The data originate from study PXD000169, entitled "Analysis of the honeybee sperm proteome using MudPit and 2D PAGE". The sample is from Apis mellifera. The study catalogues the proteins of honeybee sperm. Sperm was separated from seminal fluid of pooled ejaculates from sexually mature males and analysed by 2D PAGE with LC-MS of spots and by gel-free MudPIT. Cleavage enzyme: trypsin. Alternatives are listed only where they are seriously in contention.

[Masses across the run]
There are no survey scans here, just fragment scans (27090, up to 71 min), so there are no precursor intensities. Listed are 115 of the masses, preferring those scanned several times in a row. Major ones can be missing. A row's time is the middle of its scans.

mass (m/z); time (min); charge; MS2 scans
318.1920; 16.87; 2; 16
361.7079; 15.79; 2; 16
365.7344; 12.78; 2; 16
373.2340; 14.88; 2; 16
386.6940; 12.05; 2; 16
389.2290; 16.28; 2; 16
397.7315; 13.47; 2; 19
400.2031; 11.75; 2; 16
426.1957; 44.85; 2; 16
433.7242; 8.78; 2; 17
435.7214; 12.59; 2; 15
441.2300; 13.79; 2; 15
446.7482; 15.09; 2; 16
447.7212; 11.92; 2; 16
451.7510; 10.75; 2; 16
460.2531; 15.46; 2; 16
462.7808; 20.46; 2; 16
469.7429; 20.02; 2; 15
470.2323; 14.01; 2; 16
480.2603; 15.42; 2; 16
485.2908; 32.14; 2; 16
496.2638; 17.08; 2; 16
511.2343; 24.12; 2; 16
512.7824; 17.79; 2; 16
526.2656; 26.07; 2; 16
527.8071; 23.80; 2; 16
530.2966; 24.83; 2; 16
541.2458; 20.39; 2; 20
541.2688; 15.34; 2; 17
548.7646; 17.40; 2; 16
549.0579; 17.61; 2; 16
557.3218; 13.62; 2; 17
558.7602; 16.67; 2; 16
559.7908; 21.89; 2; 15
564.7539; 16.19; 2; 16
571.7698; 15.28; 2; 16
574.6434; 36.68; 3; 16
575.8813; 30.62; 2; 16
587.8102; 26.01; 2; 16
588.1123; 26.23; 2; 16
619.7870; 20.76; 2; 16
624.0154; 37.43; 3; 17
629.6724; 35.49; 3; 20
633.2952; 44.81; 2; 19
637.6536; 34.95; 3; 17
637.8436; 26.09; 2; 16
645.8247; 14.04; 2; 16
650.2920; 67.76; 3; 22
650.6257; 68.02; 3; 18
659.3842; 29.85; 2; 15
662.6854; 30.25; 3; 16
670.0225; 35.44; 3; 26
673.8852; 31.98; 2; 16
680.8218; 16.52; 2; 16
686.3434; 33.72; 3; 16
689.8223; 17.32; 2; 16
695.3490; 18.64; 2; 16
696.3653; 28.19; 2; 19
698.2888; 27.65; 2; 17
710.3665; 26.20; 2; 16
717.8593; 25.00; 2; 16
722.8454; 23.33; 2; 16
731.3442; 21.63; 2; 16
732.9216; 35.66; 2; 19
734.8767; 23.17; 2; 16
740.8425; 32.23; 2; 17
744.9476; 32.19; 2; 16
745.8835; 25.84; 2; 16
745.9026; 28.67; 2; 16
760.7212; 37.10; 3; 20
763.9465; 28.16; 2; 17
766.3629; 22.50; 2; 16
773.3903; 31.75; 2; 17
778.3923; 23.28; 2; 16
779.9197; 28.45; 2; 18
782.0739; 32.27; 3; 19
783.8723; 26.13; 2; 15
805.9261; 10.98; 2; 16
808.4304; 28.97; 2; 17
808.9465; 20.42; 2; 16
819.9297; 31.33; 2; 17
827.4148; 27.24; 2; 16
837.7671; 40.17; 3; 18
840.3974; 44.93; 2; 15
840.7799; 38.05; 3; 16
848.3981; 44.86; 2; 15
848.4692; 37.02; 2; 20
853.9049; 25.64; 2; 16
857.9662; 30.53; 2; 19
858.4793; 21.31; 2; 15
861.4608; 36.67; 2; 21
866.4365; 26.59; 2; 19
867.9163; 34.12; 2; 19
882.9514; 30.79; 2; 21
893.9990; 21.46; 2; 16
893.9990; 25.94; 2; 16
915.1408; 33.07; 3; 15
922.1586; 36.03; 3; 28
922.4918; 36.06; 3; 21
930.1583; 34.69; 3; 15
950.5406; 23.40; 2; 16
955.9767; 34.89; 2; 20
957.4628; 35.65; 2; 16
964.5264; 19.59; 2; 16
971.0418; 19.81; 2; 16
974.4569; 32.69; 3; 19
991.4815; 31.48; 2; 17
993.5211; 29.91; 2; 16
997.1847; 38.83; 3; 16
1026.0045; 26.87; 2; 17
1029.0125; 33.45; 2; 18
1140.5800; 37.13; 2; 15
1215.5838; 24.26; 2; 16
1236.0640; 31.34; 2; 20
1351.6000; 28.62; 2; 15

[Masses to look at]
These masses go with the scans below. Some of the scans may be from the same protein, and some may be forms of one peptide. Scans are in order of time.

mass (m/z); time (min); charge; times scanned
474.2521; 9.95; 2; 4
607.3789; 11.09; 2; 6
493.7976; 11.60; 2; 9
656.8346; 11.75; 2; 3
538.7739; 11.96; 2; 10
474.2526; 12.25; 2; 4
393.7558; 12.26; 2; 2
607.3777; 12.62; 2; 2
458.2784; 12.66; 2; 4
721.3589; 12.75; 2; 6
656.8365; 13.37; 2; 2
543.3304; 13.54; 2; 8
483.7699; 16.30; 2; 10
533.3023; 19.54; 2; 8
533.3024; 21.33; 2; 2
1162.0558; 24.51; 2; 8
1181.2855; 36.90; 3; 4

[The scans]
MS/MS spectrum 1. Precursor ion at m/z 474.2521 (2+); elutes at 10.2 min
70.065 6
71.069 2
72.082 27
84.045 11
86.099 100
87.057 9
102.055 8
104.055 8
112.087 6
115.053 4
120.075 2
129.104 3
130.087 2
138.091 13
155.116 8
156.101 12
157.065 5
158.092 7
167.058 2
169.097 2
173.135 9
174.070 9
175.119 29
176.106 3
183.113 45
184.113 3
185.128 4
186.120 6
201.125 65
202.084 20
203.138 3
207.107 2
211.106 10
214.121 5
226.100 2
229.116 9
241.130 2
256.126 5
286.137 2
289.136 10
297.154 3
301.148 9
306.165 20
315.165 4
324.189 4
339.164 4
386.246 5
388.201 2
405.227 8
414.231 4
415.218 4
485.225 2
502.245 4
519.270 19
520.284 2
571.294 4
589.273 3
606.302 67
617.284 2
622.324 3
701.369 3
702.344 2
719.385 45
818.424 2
Leading candidate: EVLSNVMR
Certainty: 99%
Lower-ranked matches: none
Annotation:
86.099	immonium L/I
606.302	y5
201.125	a2
719.385	y6
175.119	y1
72.082	immonium V
202.084	internal SN
519.270	y4
84.045	immonium E-H2O
211.106	b2-H2O
289.136	y2-NH3
229.116	b2
301.148	internal SNV
87.057	immonium N
102.055	a1
405.227	y3
104.055	immonium M
158.092	y1-NH3
186.120	internal NV-CO
112.087	immonium R-NH3
214.121	internal NV
502.245	y4-NH3
324.189	b3-H2O
315.165	internal LSN
414.231	internal VLSN
297.154	internal LSN-H2O
701.369	y6-H2O
589.273	y5-NH3
388.201	y3-NH3

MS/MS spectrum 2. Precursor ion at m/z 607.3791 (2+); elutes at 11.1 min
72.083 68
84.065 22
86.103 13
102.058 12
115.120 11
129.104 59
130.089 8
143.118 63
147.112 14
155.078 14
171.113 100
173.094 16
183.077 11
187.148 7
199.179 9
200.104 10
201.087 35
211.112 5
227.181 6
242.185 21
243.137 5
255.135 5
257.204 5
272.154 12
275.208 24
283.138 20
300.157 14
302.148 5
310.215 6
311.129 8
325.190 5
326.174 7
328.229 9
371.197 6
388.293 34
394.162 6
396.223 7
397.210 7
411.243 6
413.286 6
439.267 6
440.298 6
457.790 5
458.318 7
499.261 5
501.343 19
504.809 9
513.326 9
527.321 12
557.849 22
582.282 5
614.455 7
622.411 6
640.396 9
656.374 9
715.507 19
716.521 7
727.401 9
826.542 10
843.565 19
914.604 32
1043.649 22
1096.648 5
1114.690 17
Leading candidate: VAEAQTLLLKK
Certainty: 99%
Lower-ranked matches: none
Annotation:
171.113	b2
72.083	immonium V
143.118	a2
129.104	y1-H2O
201.087	internal AE
388.293	y3
914.604	y8
275.208	y2
1043.649	y9
557.849	y10++
242.185	internal LK
843.565	y7
715.507	y6
1114.690	y10
173.094	internal AE-CO
300.157	b3
147.112	y1
102.058	immonium E
183.077	internal AE-H2O
826.542	y7-NH3
200.104	internal AQ
513.326	y9-H2O++
328.229	internal TLL
130.089	y1-NH3
716.521	y6 M+1
614.455	y5
413.286	y7-H2O++
310.215	internal TLL-H2O
371.197	b4
499.261	b5
582.282	b6-H2O

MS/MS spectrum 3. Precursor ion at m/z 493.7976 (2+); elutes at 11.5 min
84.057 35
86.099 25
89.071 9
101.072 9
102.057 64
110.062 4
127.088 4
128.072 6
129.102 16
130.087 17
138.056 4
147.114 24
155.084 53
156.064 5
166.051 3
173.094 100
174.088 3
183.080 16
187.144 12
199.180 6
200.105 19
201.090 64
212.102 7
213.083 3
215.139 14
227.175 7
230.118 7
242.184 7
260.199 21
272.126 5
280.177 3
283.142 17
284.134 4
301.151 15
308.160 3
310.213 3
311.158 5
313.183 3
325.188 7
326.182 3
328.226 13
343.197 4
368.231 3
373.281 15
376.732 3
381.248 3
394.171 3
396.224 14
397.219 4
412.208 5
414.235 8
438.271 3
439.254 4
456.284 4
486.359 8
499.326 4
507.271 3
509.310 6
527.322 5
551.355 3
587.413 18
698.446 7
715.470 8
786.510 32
Leading candidate: AEAQTLLLK
Certainty: 99%
Lower-ranked matches: none
Annotation:
173.094	a2
102.057	immonium E
201.090	b2
786.510	y7
86.099	immonium L/I
147.114	y1
260.199	y2
200.105	internal AQ
587.413	y5
283.142	internal AQT-H2O
130.087	y1-NH3
183.080	b2-H2O
129.102	y1-H2O
373.281	y3
301.151	internal AQT
215.139	internal TL
328.226	internal TLL
187.144	internal TL-CO
101.072	immonium Q
715.470	y6
486.359	y4
414.235	internal AQTL
212.102	internal QT-H2O
242.184	y2-H2O
227.175	internal LL
698.446	y6-NH3
230.118	internal QT
325.188	internal QTL-H2O
199.180	internal LL-CO
272.126	b3
343.197	internal QTL
456.284	internal QTLL
310.213	internal TLL-H2O

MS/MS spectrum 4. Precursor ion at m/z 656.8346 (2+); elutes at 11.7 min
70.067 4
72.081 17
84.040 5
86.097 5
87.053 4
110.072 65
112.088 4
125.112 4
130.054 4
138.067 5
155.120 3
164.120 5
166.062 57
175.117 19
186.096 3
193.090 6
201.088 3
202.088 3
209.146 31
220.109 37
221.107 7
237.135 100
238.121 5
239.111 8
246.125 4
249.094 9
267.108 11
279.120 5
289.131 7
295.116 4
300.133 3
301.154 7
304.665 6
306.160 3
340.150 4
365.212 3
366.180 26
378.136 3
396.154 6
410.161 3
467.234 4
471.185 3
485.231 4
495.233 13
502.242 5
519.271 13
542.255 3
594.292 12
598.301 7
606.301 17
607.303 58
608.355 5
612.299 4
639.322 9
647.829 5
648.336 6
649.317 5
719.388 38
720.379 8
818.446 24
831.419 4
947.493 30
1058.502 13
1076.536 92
Against scan 1, this peptide measures about 365.17 Da heavier. The peaks in common include that scan's y1, y4, y5 and y6. Moved by the same mass: scan 1's b2 to 594.292 (b5 here).
Leading candidate: VHEEVLSNVMR
Certainty: 99%
Lower-ranked matches: none
Annotation:
237.135	b2
1076.536	y9
110.072	immonium H
607.303	y10++
719.388	y6
947.493	y8
366.180	b3
818.446	y7
175.117	y1
72.081	immonium V
606.301	y5
519.271	y4
495.233	b4
594.292	b5
267.108	internal HE
249.094	internal HE-H2O
239.111	internal HE-CO
720.379	y6 M+1
289.131	y2-NH3
301.154	internal SNV
598.301	y10-H2O++
396.154	internal HEE
648.336	p-NH3++
502.242	y4-NH3
86.097	immonium L/I
647.829	p-H2O++
87.053	immonium N
112.088	immonium R-NH3
378.136	internal HEE-H2O
306.160	y2

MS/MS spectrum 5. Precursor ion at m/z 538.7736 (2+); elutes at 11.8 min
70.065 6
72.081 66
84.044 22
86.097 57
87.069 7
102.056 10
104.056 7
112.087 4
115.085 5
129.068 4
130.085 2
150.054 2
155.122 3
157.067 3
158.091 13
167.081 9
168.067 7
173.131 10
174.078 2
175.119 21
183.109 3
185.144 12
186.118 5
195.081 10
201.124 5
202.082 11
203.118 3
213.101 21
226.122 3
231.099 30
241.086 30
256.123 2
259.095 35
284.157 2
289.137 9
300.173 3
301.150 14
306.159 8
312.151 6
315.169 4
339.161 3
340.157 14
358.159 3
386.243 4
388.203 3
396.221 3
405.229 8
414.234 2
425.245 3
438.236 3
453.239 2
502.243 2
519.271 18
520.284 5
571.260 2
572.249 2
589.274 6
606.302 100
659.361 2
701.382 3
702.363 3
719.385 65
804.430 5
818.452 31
Relative to scan 1, the neutral mass is about 129.04 Da heavier. Shared peaks include that scan's y1, y3, y4, y5 and y6. Shifted by that mass: scan 1's b2 to 358.159 (b3 here).
Leading candidate: EEVLSNVMR
Certainty: 99%
Lower-ranked matches: none
Annotation:
606.302	y5
72.081	immonium V
719.385	y6
86.097	immonium L/I
259.095	b2
818.452	y7
231.099	a2
84.044	immonium E-H2O
175.119	y1
519.271	y4
301.150	internal SNV
158.091	y1-NH3
202.082	internal SN
102.056	a1
173.131	internal LS-CO
306.159	y2
405.229	y3
589.274	y5-NH3
201.124	internal LS
315.169	internal LSN
112.087	immonium R-NH3
183.109	internal LS-H2O
358.159	b3
701.382	y6-H2O
702.363	y6-NH3
388.203	y3-NH3
502.243	y4-NH3
414.234	internal VLSN

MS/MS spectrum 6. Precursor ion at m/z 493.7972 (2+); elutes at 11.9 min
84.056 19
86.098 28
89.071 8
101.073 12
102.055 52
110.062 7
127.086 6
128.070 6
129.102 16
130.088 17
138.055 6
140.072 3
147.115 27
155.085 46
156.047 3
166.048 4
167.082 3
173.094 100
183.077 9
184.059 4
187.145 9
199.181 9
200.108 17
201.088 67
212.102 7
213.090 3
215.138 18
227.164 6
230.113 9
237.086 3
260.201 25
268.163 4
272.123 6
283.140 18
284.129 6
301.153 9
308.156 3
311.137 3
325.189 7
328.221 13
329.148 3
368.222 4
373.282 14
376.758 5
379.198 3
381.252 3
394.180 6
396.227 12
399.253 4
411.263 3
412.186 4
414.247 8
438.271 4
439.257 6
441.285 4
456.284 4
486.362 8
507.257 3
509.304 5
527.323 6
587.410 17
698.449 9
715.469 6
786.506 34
The same precursor as scan 3 and at about the same time. The peaks in common include scan 3's b3, y1, y2, y3, y4, y5, y6 and y7.
Leading candidate: AEAQTLLLK
Certainty: 99%
Lower-ranked matches: none
Annotation:
173.094	a2
201.088	b2
102.055	immonium E
786.506	y7
86.098	immonium L/I
147.115	y1
260.201	y2
215.138	internal TL
283.140	internal AQT-H2O
130.088	y1-NH3
587.410	y5
129.102	y1-H2O
373.282	y3
328.221	internal TLL
101.073	immonium Q
230.113	internal QT
698.449	y6-NH3
187.145	internal TL-CO
183.077	b2-H2O
301.153	internal AQT
486.362	y4
212.102	internal QT-H2O
272.123	b3
715.469	y6
456.284	internal QTLL
311.137	internal EAQ-H2O
329.148	internal EAQ

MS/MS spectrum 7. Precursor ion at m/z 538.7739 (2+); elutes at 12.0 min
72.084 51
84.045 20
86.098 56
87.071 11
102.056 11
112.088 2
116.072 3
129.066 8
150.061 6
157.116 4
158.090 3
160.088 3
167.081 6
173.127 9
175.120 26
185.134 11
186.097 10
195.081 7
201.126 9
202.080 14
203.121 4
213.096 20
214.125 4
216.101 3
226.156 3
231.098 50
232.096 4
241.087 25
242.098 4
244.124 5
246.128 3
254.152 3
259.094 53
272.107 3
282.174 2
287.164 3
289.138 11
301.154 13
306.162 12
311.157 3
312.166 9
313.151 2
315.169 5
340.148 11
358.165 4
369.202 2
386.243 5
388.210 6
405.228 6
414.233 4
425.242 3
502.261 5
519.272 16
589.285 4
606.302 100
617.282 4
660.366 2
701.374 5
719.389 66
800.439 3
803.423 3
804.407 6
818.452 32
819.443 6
The same precursor as scan 5 and at about the same time. Shared peaks include scan 5's b3, y1, y2, y3, y4, y5, y6 and y7.
Leading candidate: EEVLSNVMR
Certainty: 99%
Lower-ranked matches: none
Annotation:
606.302	y5
719.389	y6
86.098	immonium L/I
259.094	b2
231.098	a2
818.452	y7
175.120	y1
241.087	b2-H2O
84.045	immonium E-H2O
519.272	y4
202.080	internal SN
301.154	internal SNV
306.162	y2
102.056	a1
289.138	y2-NH3
340.148	b3-H2O
201.126	internal LS
173.127	internal LS-CO
819.443	y7 M+1
405.228	y3
388.210	y3-NH3
315.169	internal LSN
701.374	y6-H2O
414.233	internal VLSN
589.285	y5-NH3
358.165	b3
158.090	y1-NH3
800.439	y7-H2O
112.088	immonium R-NH3

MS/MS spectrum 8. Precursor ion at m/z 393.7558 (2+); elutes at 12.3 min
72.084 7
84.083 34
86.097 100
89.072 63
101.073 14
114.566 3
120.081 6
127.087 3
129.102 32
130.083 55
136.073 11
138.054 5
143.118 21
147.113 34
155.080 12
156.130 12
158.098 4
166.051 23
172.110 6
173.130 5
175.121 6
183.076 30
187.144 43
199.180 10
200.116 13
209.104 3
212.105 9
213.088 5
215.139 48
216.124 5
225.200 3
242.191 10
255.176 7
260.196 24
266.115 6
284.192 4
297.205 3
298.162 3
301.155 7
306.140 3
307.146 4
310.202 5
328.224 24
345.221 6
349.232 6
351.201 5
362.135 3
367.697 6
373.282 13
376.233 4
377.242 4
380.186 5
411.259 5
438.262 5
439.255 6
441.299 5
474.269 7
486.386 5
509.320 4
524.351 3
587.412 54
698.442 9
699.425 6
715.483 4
Against scan 6, this peptide measures about 200.08 Da lighter. Recurring here: scan 6's y1, y2, y3, y5 and y6.
Leading candidate: AQTLLLK
Certainty: 99%
Lower-ranked matches: none
Annotation:
86.097	immonium L/I
130.083	y1-NH3
587.412	y5
147.113	y1
84.083	immonium K-NH3
129.102	y1-H2O
183.076	b2-NH3
260.196	y2
328.224	internal TLL
101.073	immonium Q
373.282	y3
242.191	y2-H2O
698.442	y6-NH3
301.155	b3
172.110	a2
349.232	y6-H2O++
509.320	b5-H2O
715.483	y6

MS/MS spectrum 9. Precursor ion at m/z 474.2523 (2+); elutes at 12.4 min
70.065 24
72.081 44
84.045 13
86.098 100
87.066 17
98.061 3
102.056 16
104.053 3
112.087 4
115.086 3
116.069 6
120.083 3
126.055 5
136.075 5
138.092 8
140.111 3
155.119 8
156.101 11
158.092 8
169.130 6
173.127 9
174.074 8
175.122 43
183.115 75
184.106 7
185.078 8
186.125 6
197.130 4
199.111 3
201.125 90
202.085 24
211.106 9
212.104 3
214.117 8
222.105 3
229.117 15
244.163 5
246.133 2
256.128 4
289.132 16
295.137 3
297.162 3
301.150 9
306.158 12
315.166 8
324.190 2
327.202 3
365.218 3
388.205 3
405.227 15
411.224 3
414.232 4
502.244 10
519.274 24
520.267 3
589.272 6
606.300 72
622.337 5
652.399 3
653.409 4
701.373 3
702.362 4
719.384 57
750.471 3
The same precursor as scan 1, but 2 min later. Recurring here: that scan's b2, y3, y4, y5 and y6.
Leading candidate: EVLSNVMR
Certainty: 99%
Lower-ranked matches: none
Annotation:
86.098	immonium L/I
201.125	a2
606.300	y5
719.384	y6
72.081	immonium V
519.274	y4
202.085	internal SN
102.056	a1
289.132	y2-NH3
229.117	b2
405.227	y3
84.045	immonium E-H2O
306.158	y2
502.244	y4-NH3
301.150	internal SNV
211.106	b2-H2O
214.117	internal NV
315.166	internal LSN
158.092	y1-NH3
186.125	internal NV-CO
589.272	y5-NH3
112.087	immonium R-NH3
414.232	internal VLSN
702.362	y6-NH3
411.224	b4-H2O
701.373	y6-H2O
104.053	immonium M
388.205	y3-NH3
295.137	y5-NH3++
324.190	b3-H2O

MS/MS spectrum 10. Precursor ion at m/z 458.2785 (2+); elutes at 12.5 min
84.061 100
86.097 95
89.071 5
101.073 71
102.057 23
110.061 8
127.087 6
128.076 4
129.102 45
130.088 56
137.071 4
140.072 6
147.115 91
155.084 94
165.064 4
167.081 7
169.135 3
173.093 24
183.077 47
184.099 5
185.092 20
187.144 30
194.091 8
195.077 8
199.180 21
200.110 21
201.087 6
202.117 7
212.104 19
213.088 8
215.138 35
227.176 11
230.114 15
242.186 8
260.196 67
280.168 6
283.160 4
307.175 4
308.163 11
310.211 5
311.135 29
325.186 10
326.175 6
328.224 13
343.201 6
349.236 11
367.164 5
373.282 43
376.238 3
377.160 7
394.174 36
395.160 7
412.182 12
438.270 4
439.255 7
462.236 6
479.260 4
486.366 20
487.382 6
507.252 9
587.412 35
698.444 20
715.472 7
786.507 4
Relative to scan 6, the neutral mass is about 71.04 Da lighter. Shared peaks include that scan's y1, y2, y3, y4, y5, y6 and y7. Moved by the same mass: that scan's b3 to 201.087 (b2 here).
Leading candidate: EAQTLLLK
Certainty: 99%
Lower-ranked matches: none
Annotation:
86.097	immonium L/I
147.115	y1
101.073	immonium Q
260.196	y2
130.088	y1-NH3
183.077	b2-H2O
129.102	y1-H2O
373.282	y3
215.138	internal TL
587.412	y5
187.144	internal TL-CO
311.135	b3-H2O
173.093	a2
102.057	a1
199.180	internal LL-CO
486.366	y4
698.444	y6-NH3
212.104	internal QT-H2O
230.114	internal QT
328.224	internal TLL
412.182	b4-H2O
227.176	internal LL
349.236	y6-H2O++
325.186	internal QTL-H2O
242.186	y2-H2O
715.472	y6
202.117	internal QT-CO
343.201	internal QTL
201.087	b2
310.211	internal TLL-H2O
786.507	y7

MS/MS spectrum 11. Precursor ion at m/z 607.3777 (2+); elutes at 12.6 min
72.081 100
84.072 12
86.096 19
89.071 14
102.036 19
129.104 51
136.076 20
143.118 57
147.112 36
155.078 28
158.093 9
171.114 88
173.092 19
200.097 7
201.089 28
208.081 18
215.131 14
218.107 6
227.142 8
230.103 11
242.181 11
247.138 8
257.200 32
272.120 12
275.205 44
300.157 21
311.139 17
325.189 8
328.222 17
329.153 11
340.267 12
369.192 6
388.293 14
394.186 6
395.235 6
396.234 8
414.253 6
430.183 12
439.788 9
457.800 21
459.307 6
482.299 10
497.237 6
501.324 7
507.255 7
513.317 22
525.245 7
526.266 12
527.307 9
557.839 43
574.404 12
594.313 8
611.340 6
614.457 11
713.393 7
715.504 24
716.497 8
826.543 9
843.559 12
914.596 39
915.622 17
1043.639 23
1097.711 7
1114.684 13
The same precursor as scan 2, but 2 min later. The peaks in common include scan 2's y3, y5, y6, y7, y8, y9, y10 and y10++.
Leading candidate: VAEAQTLLLKK
Certainty: 99%
Lower-ranked matches: none
Annotation:
72.081	immonium V
171.114	b2
143.118	a2
129.104	y1-H2O
275.205	y2
557.839	y10++
914.596	y8
147.112	y1
257.200	y2-H2O
201.089	internal AE
715.504	y6
1043.639	y9
513.317	y9-H2O++
457.800	y8++
300.157	b3
173.092	internal AE-CO
86.096	immonium L/I
328.222	internal TLL
388.293	y3
1114.684	y10
272.120	internal AEA
843.559	y7
242.181	internal LK
614.457	y5
826.543	y7-NH3
716.497	y6 M+1
713.393	b7

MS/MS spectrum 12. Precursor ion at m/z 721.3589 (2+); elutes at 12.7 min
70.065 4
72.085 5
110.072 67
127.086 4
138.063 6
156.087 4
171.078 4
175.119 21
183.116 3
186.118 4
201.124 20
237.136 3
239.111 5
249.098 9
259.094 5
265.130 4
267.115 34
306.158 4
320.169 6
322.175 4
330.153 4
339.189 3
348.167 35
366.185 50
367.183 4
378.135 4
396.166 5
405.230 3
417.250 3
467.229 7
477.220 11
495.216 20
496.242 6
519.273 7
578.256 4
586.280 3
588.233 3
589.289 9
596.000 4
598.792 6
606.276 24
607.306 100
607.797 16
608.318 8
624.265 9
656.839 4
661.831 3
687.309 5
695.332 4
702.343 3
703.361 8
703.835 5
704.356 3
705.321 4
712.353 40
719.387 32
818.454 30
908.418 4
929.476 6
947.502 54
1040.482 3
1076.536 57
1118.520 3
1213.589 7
Compared with scan 4, this peptide measures about 129.05 Da heavier. Recurring here: scan 4's y1, y2, y4, y6, y7, y8, y9 and y10++. Shifted by that mass: that scan's b2 to 366.185 (b3 here), b3 to 495.216 (b4 here).
Leading candidate: EVHEEVLSNVMR
Certainty: 99%
Lower-ranked matches: none
Annotation:
607.306	y10++
110.072	immonium H
1076.536	y9
947.502	y8
366.185	b3
712.353	p-H2O++
348.167	b3-H2O
719.387	y6
818.454	y7
175.119	y1
495.216	b4
201.124	a2
624.265	b5
467.229	a4
1213.589	y10
519.273	y4
598.792	y10-NH3++
929.476	y8-H2O
259.094	internal EE
367.183	b3 M+1
306.158	y2
705.321	b6-H2O
656.839	y11++
405.230	y3
237.136	internal VH

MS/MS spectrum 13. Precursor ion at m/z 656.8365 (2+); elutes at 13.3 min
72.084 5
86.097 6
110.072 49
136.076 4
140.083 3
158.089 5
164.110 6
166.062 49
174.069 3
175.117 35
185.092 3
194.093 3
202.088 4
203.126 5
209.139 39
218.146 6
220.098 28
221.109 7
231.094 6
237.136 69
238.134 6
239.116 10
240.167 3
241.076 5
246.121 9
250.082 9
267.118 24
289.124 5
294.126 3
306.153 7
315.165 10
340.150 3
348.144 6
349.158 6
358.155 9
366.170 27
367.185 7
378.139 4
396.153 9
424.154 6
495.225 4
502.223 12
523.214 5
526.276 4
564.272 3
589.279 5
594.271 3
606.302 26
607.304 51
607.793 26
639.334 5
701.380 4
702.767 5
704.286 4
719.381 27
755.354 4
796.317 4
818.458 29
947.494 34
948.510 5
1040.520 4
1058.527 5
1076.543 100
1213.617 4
The same precursor as scan 4, but 2 min later. The peaks in common include scan 4's y1, y2, y5, y6, y7, y8, y9 and y10++.
Leading candidate: VHEEVLSNVMR
Certainty: 99%
Lower-ranked matches: none
Annotation:
1076.543	y9
237.136	b2
607.304	y10++
110.072	immonium H
209.139	a2
175.117	y1
947.494	y8
818.458	y7
366.170	b3
719.381	y6
606.302	y5
315.165	internal LSN
358.155	internal EEV
396.153	internal HEE
306.153	y2
86.097	immonium L/I
158.089	y1-NH3
589.279	y5-NH3
948.510	y8 M+1
1058.527	y9-H2O
289.124	y2-NH3
72.084	immonium V
495.225	b4
378.139	internal HEE-H2O
1213.617	y10
701.380	y6-H2O
594.271	b5
340.150	internal EEV-H2O

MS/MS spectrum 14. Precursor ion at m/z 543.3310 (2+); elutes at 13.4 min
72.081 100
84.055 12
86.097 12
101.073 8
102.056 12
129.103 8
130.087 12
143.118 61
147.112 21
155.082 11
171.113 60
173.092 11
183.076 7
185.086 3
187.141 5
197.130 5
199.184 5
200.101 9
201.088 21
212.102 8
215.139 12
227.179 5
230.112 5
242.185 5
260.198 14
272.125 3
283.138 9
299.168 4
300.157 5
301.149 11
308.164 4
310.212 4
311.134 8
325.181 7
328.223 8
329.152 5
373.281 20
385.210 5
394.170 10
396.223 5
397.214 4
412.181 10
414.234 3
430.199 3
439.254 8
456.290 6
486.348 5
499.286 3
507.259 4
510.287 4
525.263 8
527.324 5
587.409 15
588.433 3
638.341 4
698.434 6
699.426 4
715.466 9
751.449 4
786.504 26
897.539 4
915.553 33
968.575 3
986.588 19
Compared with scan 3, this peptide measures about 99.07 Da heavier. The peaks in common include scan 3's y1, y2, y3, y5, y6 and y7. Moved by the same mass: that scan's b2 to 300.157 (b3 here).
Leading candidate: VAEAQTLLLK
Certainty: 99%
Lower-ranked matches: none
Annotation:
72.081	immonium V
143.118	a2
171.113	b2
915.553	y8
786.504	y7
147.112	y1
201.088	internal AE
373.281	y3
986.588	y9
587.409	y5
260.198	y2
102.056	immonium E
86.097	immonium L/I
130.087	y1-NH3
215.139	internal TL
173.092	internal AE-CO
301.149	internal AQT
200.101	internal AQ
283.138	internal AQT-H2O
715.466	y6
129.103	y1-H2O
101.073	immonium Q
212.102	internal QT-H2O
328.223	internal TLL
183.076	internal AE-H2O
698.434	y6-NH3
230.112	internal QT
227.179	internal LL
199.184	internal LL-CO
197.130	internal TL-H2O
187.141	internal TL-CO
242.185	y2-H2O
300.157	b3
897.539	y8-H2O
699.426	y6-NH3 M+1
310.212	internal TLL-H2O
414.234	internal AQTL
430.199	internal EAQT
272.125	internal AEA
968.575	y9-H2O

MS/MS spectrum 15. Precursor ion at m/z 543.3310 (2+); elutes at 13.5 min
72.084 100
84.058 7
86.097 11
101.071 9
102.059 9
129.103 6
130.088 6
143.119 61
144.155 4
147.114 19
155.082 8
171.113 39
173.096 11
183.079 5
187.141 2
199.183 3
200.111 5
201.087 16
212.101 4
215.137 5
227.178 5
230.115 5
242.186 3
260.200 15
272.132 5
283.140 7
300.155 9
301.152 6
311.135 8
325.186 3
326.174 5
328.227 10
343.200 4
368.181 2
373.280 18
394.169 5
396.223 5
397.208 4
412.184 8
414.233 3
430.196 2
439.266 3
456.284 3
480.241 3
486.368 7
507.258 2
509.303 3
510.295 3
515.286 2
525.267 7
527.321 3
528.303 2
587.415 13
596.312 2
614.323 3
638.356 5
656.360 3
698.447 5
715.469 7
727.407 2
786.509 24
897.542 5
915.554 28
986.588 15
Same precursor as scan 14 and at about the same time. Recurring here: scan 14's y1, y2, y3, y5, y6, y7, y8 and y9.
Leading candidate: VAEAQTLLLK
Certainty: 99%
Lower-ranked matches: none
Annotation:
72.084	immonium V
143.119	a2
171.113	b2
915.554	y8
786.509	y7
147.114	y1
373.280	y3
201.087	internal AE
986.588	y9
260.200	y2
587.415	y5
86.097	immonium L/I
173.096	internal AE-CO
328.227	internal TLL
300.155	b3
101.071	immonium Q
715.469	y6
283.140	internal AQT-H2O
486.368	y4
129.103	y1-H2O
130.088	y1-NH3
301.152	internal AQT
227.178	internal LL
183.079	internal AE-H2O
215.137	internal TL
698.447	y6-NH3
897.542	y8-H2O
230.115	internal QT
212.101	internal QT-H2O
343.200	internal QTL
242.186	y2-H2O
325.186	internal QTL-H2O
414.233	internal AQTL
456.284	internal QTLL
199.183	internal LL-CO
430.196	internal EAQT
187.141	internal TL-CO

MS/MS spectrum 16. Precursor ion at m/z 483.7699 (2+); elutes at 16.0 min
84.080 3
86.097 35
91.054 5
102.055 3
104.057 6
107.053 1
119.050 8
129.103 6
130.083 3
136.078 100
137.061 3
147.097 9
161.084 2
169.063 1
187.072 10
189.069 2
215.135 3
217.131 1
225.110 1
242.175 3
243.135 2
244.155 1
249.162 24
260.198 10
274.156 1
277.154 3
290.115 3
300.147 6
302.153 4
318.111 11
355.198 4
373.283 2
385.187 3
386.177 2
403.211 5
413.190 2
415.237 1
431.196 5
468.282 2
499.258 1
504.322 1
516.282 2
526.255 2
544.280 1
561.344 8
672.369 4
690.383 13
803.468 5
Leading candidate: YLEGMILK
Certainty: 99%
Lower-ranked matches: none
Annotation:
136.078	immonium Y
86.097	immonium L/I
249.162	a2
690.383	y6
318.111	internal EGM
260.198	y2
187.072	internal EG
561.344	y5
129.103	y1-H2O
431.196	internal LEGM
803.468	y7
302.153	internal GMI
672.369	y6-H2O
277.154	b2
130.083	y1-NH3
102.055	immonium E
84.080	immonium K-NH3
243.135	internal LE
189.069	internal GM
373.283	y3
415.237	internal GMIL
169.063	internal EG-H2O
504.322	y4
244.155	y4-NH3++

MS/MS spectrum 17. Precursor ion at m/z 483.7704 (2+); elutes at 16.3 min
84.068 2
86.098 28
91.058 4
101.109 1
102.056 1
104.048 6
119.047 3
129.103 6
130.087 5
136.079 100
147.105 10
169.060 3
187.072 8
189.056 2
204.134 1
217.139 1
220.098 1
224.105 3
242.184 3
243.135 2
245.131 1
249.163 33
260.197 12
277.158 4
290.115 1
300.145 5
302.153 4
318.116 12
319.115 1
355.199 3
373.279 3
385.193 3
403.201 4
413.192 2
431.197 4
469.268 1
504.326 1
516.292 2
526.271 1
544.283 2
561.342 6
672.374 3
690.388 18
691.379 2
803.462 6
The same precursor as scan 16 and at about the same time. The peaks in common include that scan's b2, y2, y3, y4, y5, y6 and y7.
Leading candidate: YLEGMILK
Certainty: 99%
Lower-ranked matches: none
Annotation:
136.079	immonium Y
249.163	a2
86.098	immonium L/I
690.388	y6
318.116	internal EGM
260.197	y2
187.072	internal EG
561.342	y5
803.462	y7
129.103	y1-H2O
130.087	y1-NH3
302.153	internal GMI
431.197	internal LEGM
277.158	b2
672.374	y6-H2O
373.279	y3
242.184	y2-H2O
169.060	internal EG-H2O
691.379	y6 M+1
243.135	internal LE
217.139	internal MI-CO
245.131	internal MI
504.326	y4
102.056	immonium E
101.109	immonium K
319.115	internal EGM M+1

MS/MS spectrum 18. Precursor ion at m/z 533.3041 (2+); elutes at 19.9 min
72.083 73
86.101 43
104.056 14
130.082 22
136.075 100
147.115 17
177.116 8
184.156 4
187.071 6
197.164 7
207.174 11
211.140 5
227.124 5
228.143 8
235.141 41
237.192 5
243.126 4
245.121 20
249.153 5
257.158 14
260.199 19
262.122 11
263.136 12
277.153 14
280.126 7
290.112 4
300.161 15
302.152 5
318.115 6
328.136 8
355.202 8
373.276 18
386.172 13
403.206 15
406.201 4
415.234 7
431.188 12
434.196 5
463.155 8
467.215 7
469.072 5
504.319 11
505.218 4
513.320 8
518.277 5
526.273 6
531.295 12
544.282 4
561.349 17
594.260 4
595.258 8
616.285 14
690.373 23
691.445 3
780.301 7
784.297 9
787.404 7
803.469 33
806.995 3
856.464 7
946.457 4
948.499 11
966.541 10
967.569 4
Relative to scan 17, the neutral mass is about 99.07 Da heavier. Shared peaks include that scan's y2, y3, y4, y5, y6 and y7.
Leading candidate: VYLEGMILK
Certainty: 99%
Lower-ranked matches: none
Annotation:
136.075	immonium Y
72.083	immonium V
235.141	a2
803.469	y7
690.373	y6
130.082	y1-NH3
245.121	b2-H2O
260.199	y2
373.276	y3
561.349	y5
147.115	y1
277.153	internal YL
263.136	b2
948.499	y8-H2O
504.319	y4
966.541	y8
415.234	internal GMIL
187.071	internal EG
318.115	internal EGM
302.152	internal GMI
406.201	internal YLE
544.282	b5-H2O

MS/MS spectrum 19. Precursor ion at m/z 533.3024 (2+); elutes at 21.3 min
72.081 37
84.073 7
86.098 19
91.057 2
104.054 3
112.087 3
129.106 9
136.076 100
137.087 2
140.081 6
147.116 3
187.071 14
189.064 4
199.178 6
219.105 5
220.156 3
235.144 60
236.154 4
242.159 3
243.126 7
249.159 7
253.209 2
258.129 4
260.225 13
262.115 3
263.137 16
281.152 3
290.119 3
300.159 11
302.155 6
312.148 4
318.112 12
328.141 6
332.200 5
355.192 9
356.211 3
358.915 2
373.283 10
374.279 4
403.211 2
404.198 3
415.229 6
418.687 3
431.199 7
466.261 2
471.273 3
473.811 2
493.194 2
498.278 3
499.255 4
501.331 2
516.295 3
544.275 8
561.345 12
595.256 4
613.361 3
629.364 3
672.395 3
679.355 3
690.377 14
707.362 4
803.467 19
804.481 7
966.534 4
Same precursor as scan 18. The peaks in common include scan 18's b2, y1, y3, y5, y6, y7 and y8.
Leading candidate: VYLEGMILK
Certainty: 99%
Lower-ranked matches: none
Annotation:
136.076	immonium Y
235.144	a2
72.081	immonium V
86.098	immonium L/I
803.467	y7
263.137	b2
187.071	internal EG
690.377	y6
561.345	y5
318.112	internal EGM
300.159	internal LEG
373.283	y3
129.106	y1-H2O
544.275	b5-H2O
431.199	internal LEGM
804.481	y7 M+1
302.155	internal GMI
966.534	y8
672.395	y6-H2O
104.054	immonium M
147.116	y1

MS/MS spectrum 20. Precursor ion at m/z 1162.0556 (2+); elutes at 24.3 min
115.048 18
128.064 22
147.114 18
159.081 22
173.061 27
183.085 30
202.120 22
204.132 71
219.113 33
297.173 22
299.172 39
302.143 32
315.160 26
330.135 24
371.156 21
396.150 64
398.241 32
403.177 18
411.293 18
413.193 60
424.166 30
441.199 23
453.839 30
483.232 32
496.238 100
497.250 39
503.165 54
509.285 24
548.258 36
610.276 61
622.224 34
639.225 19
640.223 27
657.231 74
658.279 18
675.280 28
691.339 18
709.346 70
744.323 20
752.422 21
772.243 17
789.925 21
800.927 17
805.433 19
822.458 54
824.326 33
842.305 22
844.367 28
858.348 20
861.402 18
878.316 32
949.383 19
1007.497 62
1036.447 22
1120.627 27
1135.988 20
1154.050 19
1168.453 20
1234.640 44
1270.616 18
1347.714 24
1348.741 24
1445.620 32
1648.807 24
Leading candidate: SGGQTDEDSVINLNAIVNYEGK
Certainty: 99%
Lower-ranked matches: none
Annotation:
496.238	y4
657.231	b7-H2O
204.132	y2
709.346	y6
1007.497	y9
610.276	y5
413.193	b5-H2O
822.458	y7
1234.640	y11
299.172	internal LNA
497.250	y4 M+1
302.143	a4
398.241	internal NAIV
675.280	b7
1120.627	y10
315.160	y3-H2O
330.135	b4
1347.714	y12
1648.807	y15
805.433	y7-NH3
147.114	y1
691.339	y6-H2O
772.243	b8-H2O

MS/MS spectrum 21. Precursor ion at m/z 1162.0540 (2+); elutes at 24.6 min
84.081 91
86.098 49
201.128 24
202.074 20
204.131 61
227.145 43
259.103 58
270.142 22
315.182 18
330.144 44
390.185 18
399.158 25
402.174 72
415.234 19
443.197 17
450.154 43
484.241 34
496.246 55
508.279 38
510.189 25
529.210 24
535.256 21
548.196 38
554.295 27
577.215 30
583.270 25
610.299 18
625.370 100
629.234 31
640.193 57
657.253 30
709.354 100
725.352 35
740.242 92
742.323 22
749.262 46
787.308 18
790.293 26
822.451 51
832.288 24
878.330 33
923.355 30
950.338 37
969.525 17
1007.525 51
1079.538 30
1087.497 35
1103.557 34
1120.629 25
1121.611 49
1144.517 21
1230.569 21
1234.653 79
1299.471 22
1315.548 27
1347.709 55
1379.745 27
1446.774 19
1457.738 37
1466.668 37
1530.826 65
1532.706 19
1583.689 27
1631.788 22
The same precursor as scan 20 and at about the same time. The peaks in common include that scan's b4, y2, y4, y6, y7, y10, y11 and y12.
Leading candidate: SGGQTDEDSVINLNAIVNYEGK
Certainty: 99%
Lower-ranked matches: none
Annotation:
709.354	y6
84.081	immonium K-NH3
1234.653	y11
204.131	y2
496.246	y4
1347.709	y12
822.451	y7
1007.525	y9
86.098	immonium L/I
330.144	b4
1103.557	y10-NH3
657.253	b7-H2O
790.293	b8
1120.629	y10
529.210	b6-NH3
1631.788	y15-NH3
202.074	b3
1446.774	y13
610.299	y5

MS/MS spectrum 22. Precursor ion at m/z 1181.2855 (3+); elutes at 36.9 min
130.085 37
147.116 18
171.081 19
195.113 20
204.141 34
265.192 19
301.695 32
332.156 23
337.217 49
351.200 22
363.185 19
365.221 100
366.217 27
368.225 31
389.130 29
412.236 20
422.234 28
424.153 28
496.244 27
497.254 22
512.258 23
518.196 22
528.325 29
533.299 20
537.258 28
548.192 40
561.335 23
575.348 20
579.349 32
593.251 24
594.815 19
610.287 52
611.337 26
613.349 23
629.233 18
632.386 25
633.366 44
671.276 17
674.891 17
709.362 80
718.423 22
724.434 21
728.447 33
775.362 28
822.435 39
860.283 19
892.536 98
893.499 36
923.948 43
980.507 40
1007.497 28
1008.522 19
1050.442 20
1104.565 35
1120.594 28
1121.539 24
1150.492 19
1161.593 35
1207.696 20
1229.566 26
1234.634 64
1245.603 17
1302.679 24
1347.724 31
Compared with scan 20, the neutral mass is about 1218.74 Da heavier. Recurring here: scan 20's y1, y4, y5, y6, y9, y11 and y12.
Leading candidate: TIPPAVPAVLFLSGGQTDEDSVINLNAIVNYEGK
Certainty: 90%
Lower-ranked matches: none
Annotation:
365.221	internal PPAV
709.362	y6
1234.634	y11
610.287	y5
822.435	y7
130.085	y1-NH3
893.499	y8
204.141	y2
579.349	b6
1347.724	y12
528.325	internal PAVLF
1007.497	y9
1120.594	y10
496.244	y4
366.217	internal PPAV M+1
593.251	y5-NH3
561.335	b6-H2O
147.116	y1

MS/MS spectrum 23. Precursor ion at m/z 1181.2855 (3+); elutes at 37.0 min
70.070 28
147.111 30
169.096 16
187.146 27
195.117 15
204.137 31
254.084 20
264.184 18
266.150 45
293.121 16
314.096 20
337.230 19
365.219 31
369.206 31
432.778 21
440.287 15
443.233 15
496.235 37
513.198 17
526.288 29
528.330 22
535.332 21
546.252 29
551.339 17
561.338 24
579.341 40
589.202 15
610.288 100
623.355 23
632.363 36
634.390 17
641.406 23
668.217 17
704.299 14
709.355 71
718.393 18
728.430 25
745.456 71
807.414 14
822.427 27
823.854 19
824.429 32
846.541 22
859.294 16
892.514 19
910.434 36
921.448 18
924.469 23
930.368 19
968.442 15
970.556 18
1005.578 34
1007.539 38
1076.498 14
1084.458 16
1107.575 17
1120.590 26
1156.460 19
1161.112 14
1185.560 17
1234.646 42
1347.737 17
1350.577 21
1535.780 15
The same precursor as scan 22 and at about the same time. Recurring here: scan 22's y2, y4, y5, y6, y7, y10, y11 and y12.
Leading candidate: TIPPAVPAVLFLSGGQTDEDSVINLNAIVNYEGK
Certainty: 90%
Lower-ranked matches: none
Annotation:
610.288	y5
709.355	y6
266.150	internal PPA
1234.646	y11
579.341	b6
1007.539	y9
496.235	y4
365.219	internal PPAV
204.137	y2
147.111	y1
187.146	a2
822.427	y7
1120.590	y10
561.338	b6-H2O
641.406	internal PAVLFL
846.541	b9
535.332	internal PAVPAV
1347.737	y12
440.287	internal VINL

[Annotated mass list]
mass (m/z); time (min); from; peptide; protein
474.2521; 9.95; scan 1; EVLSNVMR; Fructose-bisphosphate aldolase (A0A7M7MTN4)
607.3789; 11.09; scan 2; VAEAQTLLLKK; Fructose-bisphosphate aldolase (A0A7M7MTN4)
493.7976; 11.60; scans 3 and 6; AEAQTLLLK; Fructose-bisphosphate aldolase (A0A7M7MTN4)
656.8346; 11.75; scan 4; VHEEVLSNVMR; Fructose-bisphosphate aldolase (A0A7M7MTN4)
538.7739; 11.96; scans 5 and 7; EEVLSNVMR; Fructose-bisphosphate aldolase (A0A7M7MTN4)
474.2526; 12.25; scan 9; EVLSNVMR; Fructose-bisphosphate aldolase (A0A7M7MTN4)
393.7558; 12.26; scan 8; AQTLLLK; Fructose-bisphosphate aldolase (A0A7M7MTN4)
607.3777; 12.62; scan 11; VAEAQTLLLKK; Fructose-bisphosphate aldolase (A0A7M7MTN4)
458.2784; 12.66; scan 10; EAQTLLLK; Fructose-bisphosphate aldolase (A0A7M7MTN4)
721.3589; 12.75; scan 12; EVHEEVLSNVMR; Fructose-bisphosphate aldolase (A0A7M7MTN4)
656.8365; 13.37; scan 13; VHEEVLSNVMR; Fructose-bisphosphate aldolase (A0A7M7MTN4)
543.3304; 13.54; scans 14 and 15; VAEAQTLLLK; Fructose-bisphosphate aldolase (A0A7M7MTN4)
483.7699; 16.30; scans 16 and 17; YLEGMILK; Fructose-bisphosphate aldolase (A0A7M7MTN4)
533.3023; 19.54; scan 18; VYLEGMILK; Fructose-bisphosphate aldolase (A0A7M7MTN4)
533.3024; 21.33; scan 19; VYLEGMILK; Fructose-bisphosphate aldolase (A0A7M7MTN4)
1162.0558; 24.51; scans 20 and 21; SGGQTDEDSVINLNAIVNYEGK; Fructose-bisphosphate aldolase (A0A7M7MTN4)
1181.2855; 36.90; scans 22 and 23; TIPPAVPAVLFLSGGQTDEDSVINLNAIVNYEGK; Fructose-bisphosphate aldolase (A0A7M7MTN4)

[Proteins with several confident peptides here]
- Scans 1, 2, 3, 4, 5, 6, 7, 8, 9, 10, 11, 12, 13, 14, 15, 16, 17, 18, 19, 20, 21, 22 and 23: 13 peptides of Fructose-bisphosphate aldolase (LOC725455, A0A7M7MTN4). These scans cover residues 221-232, 239-247, 277-310 and 338-348 of its 369 residues.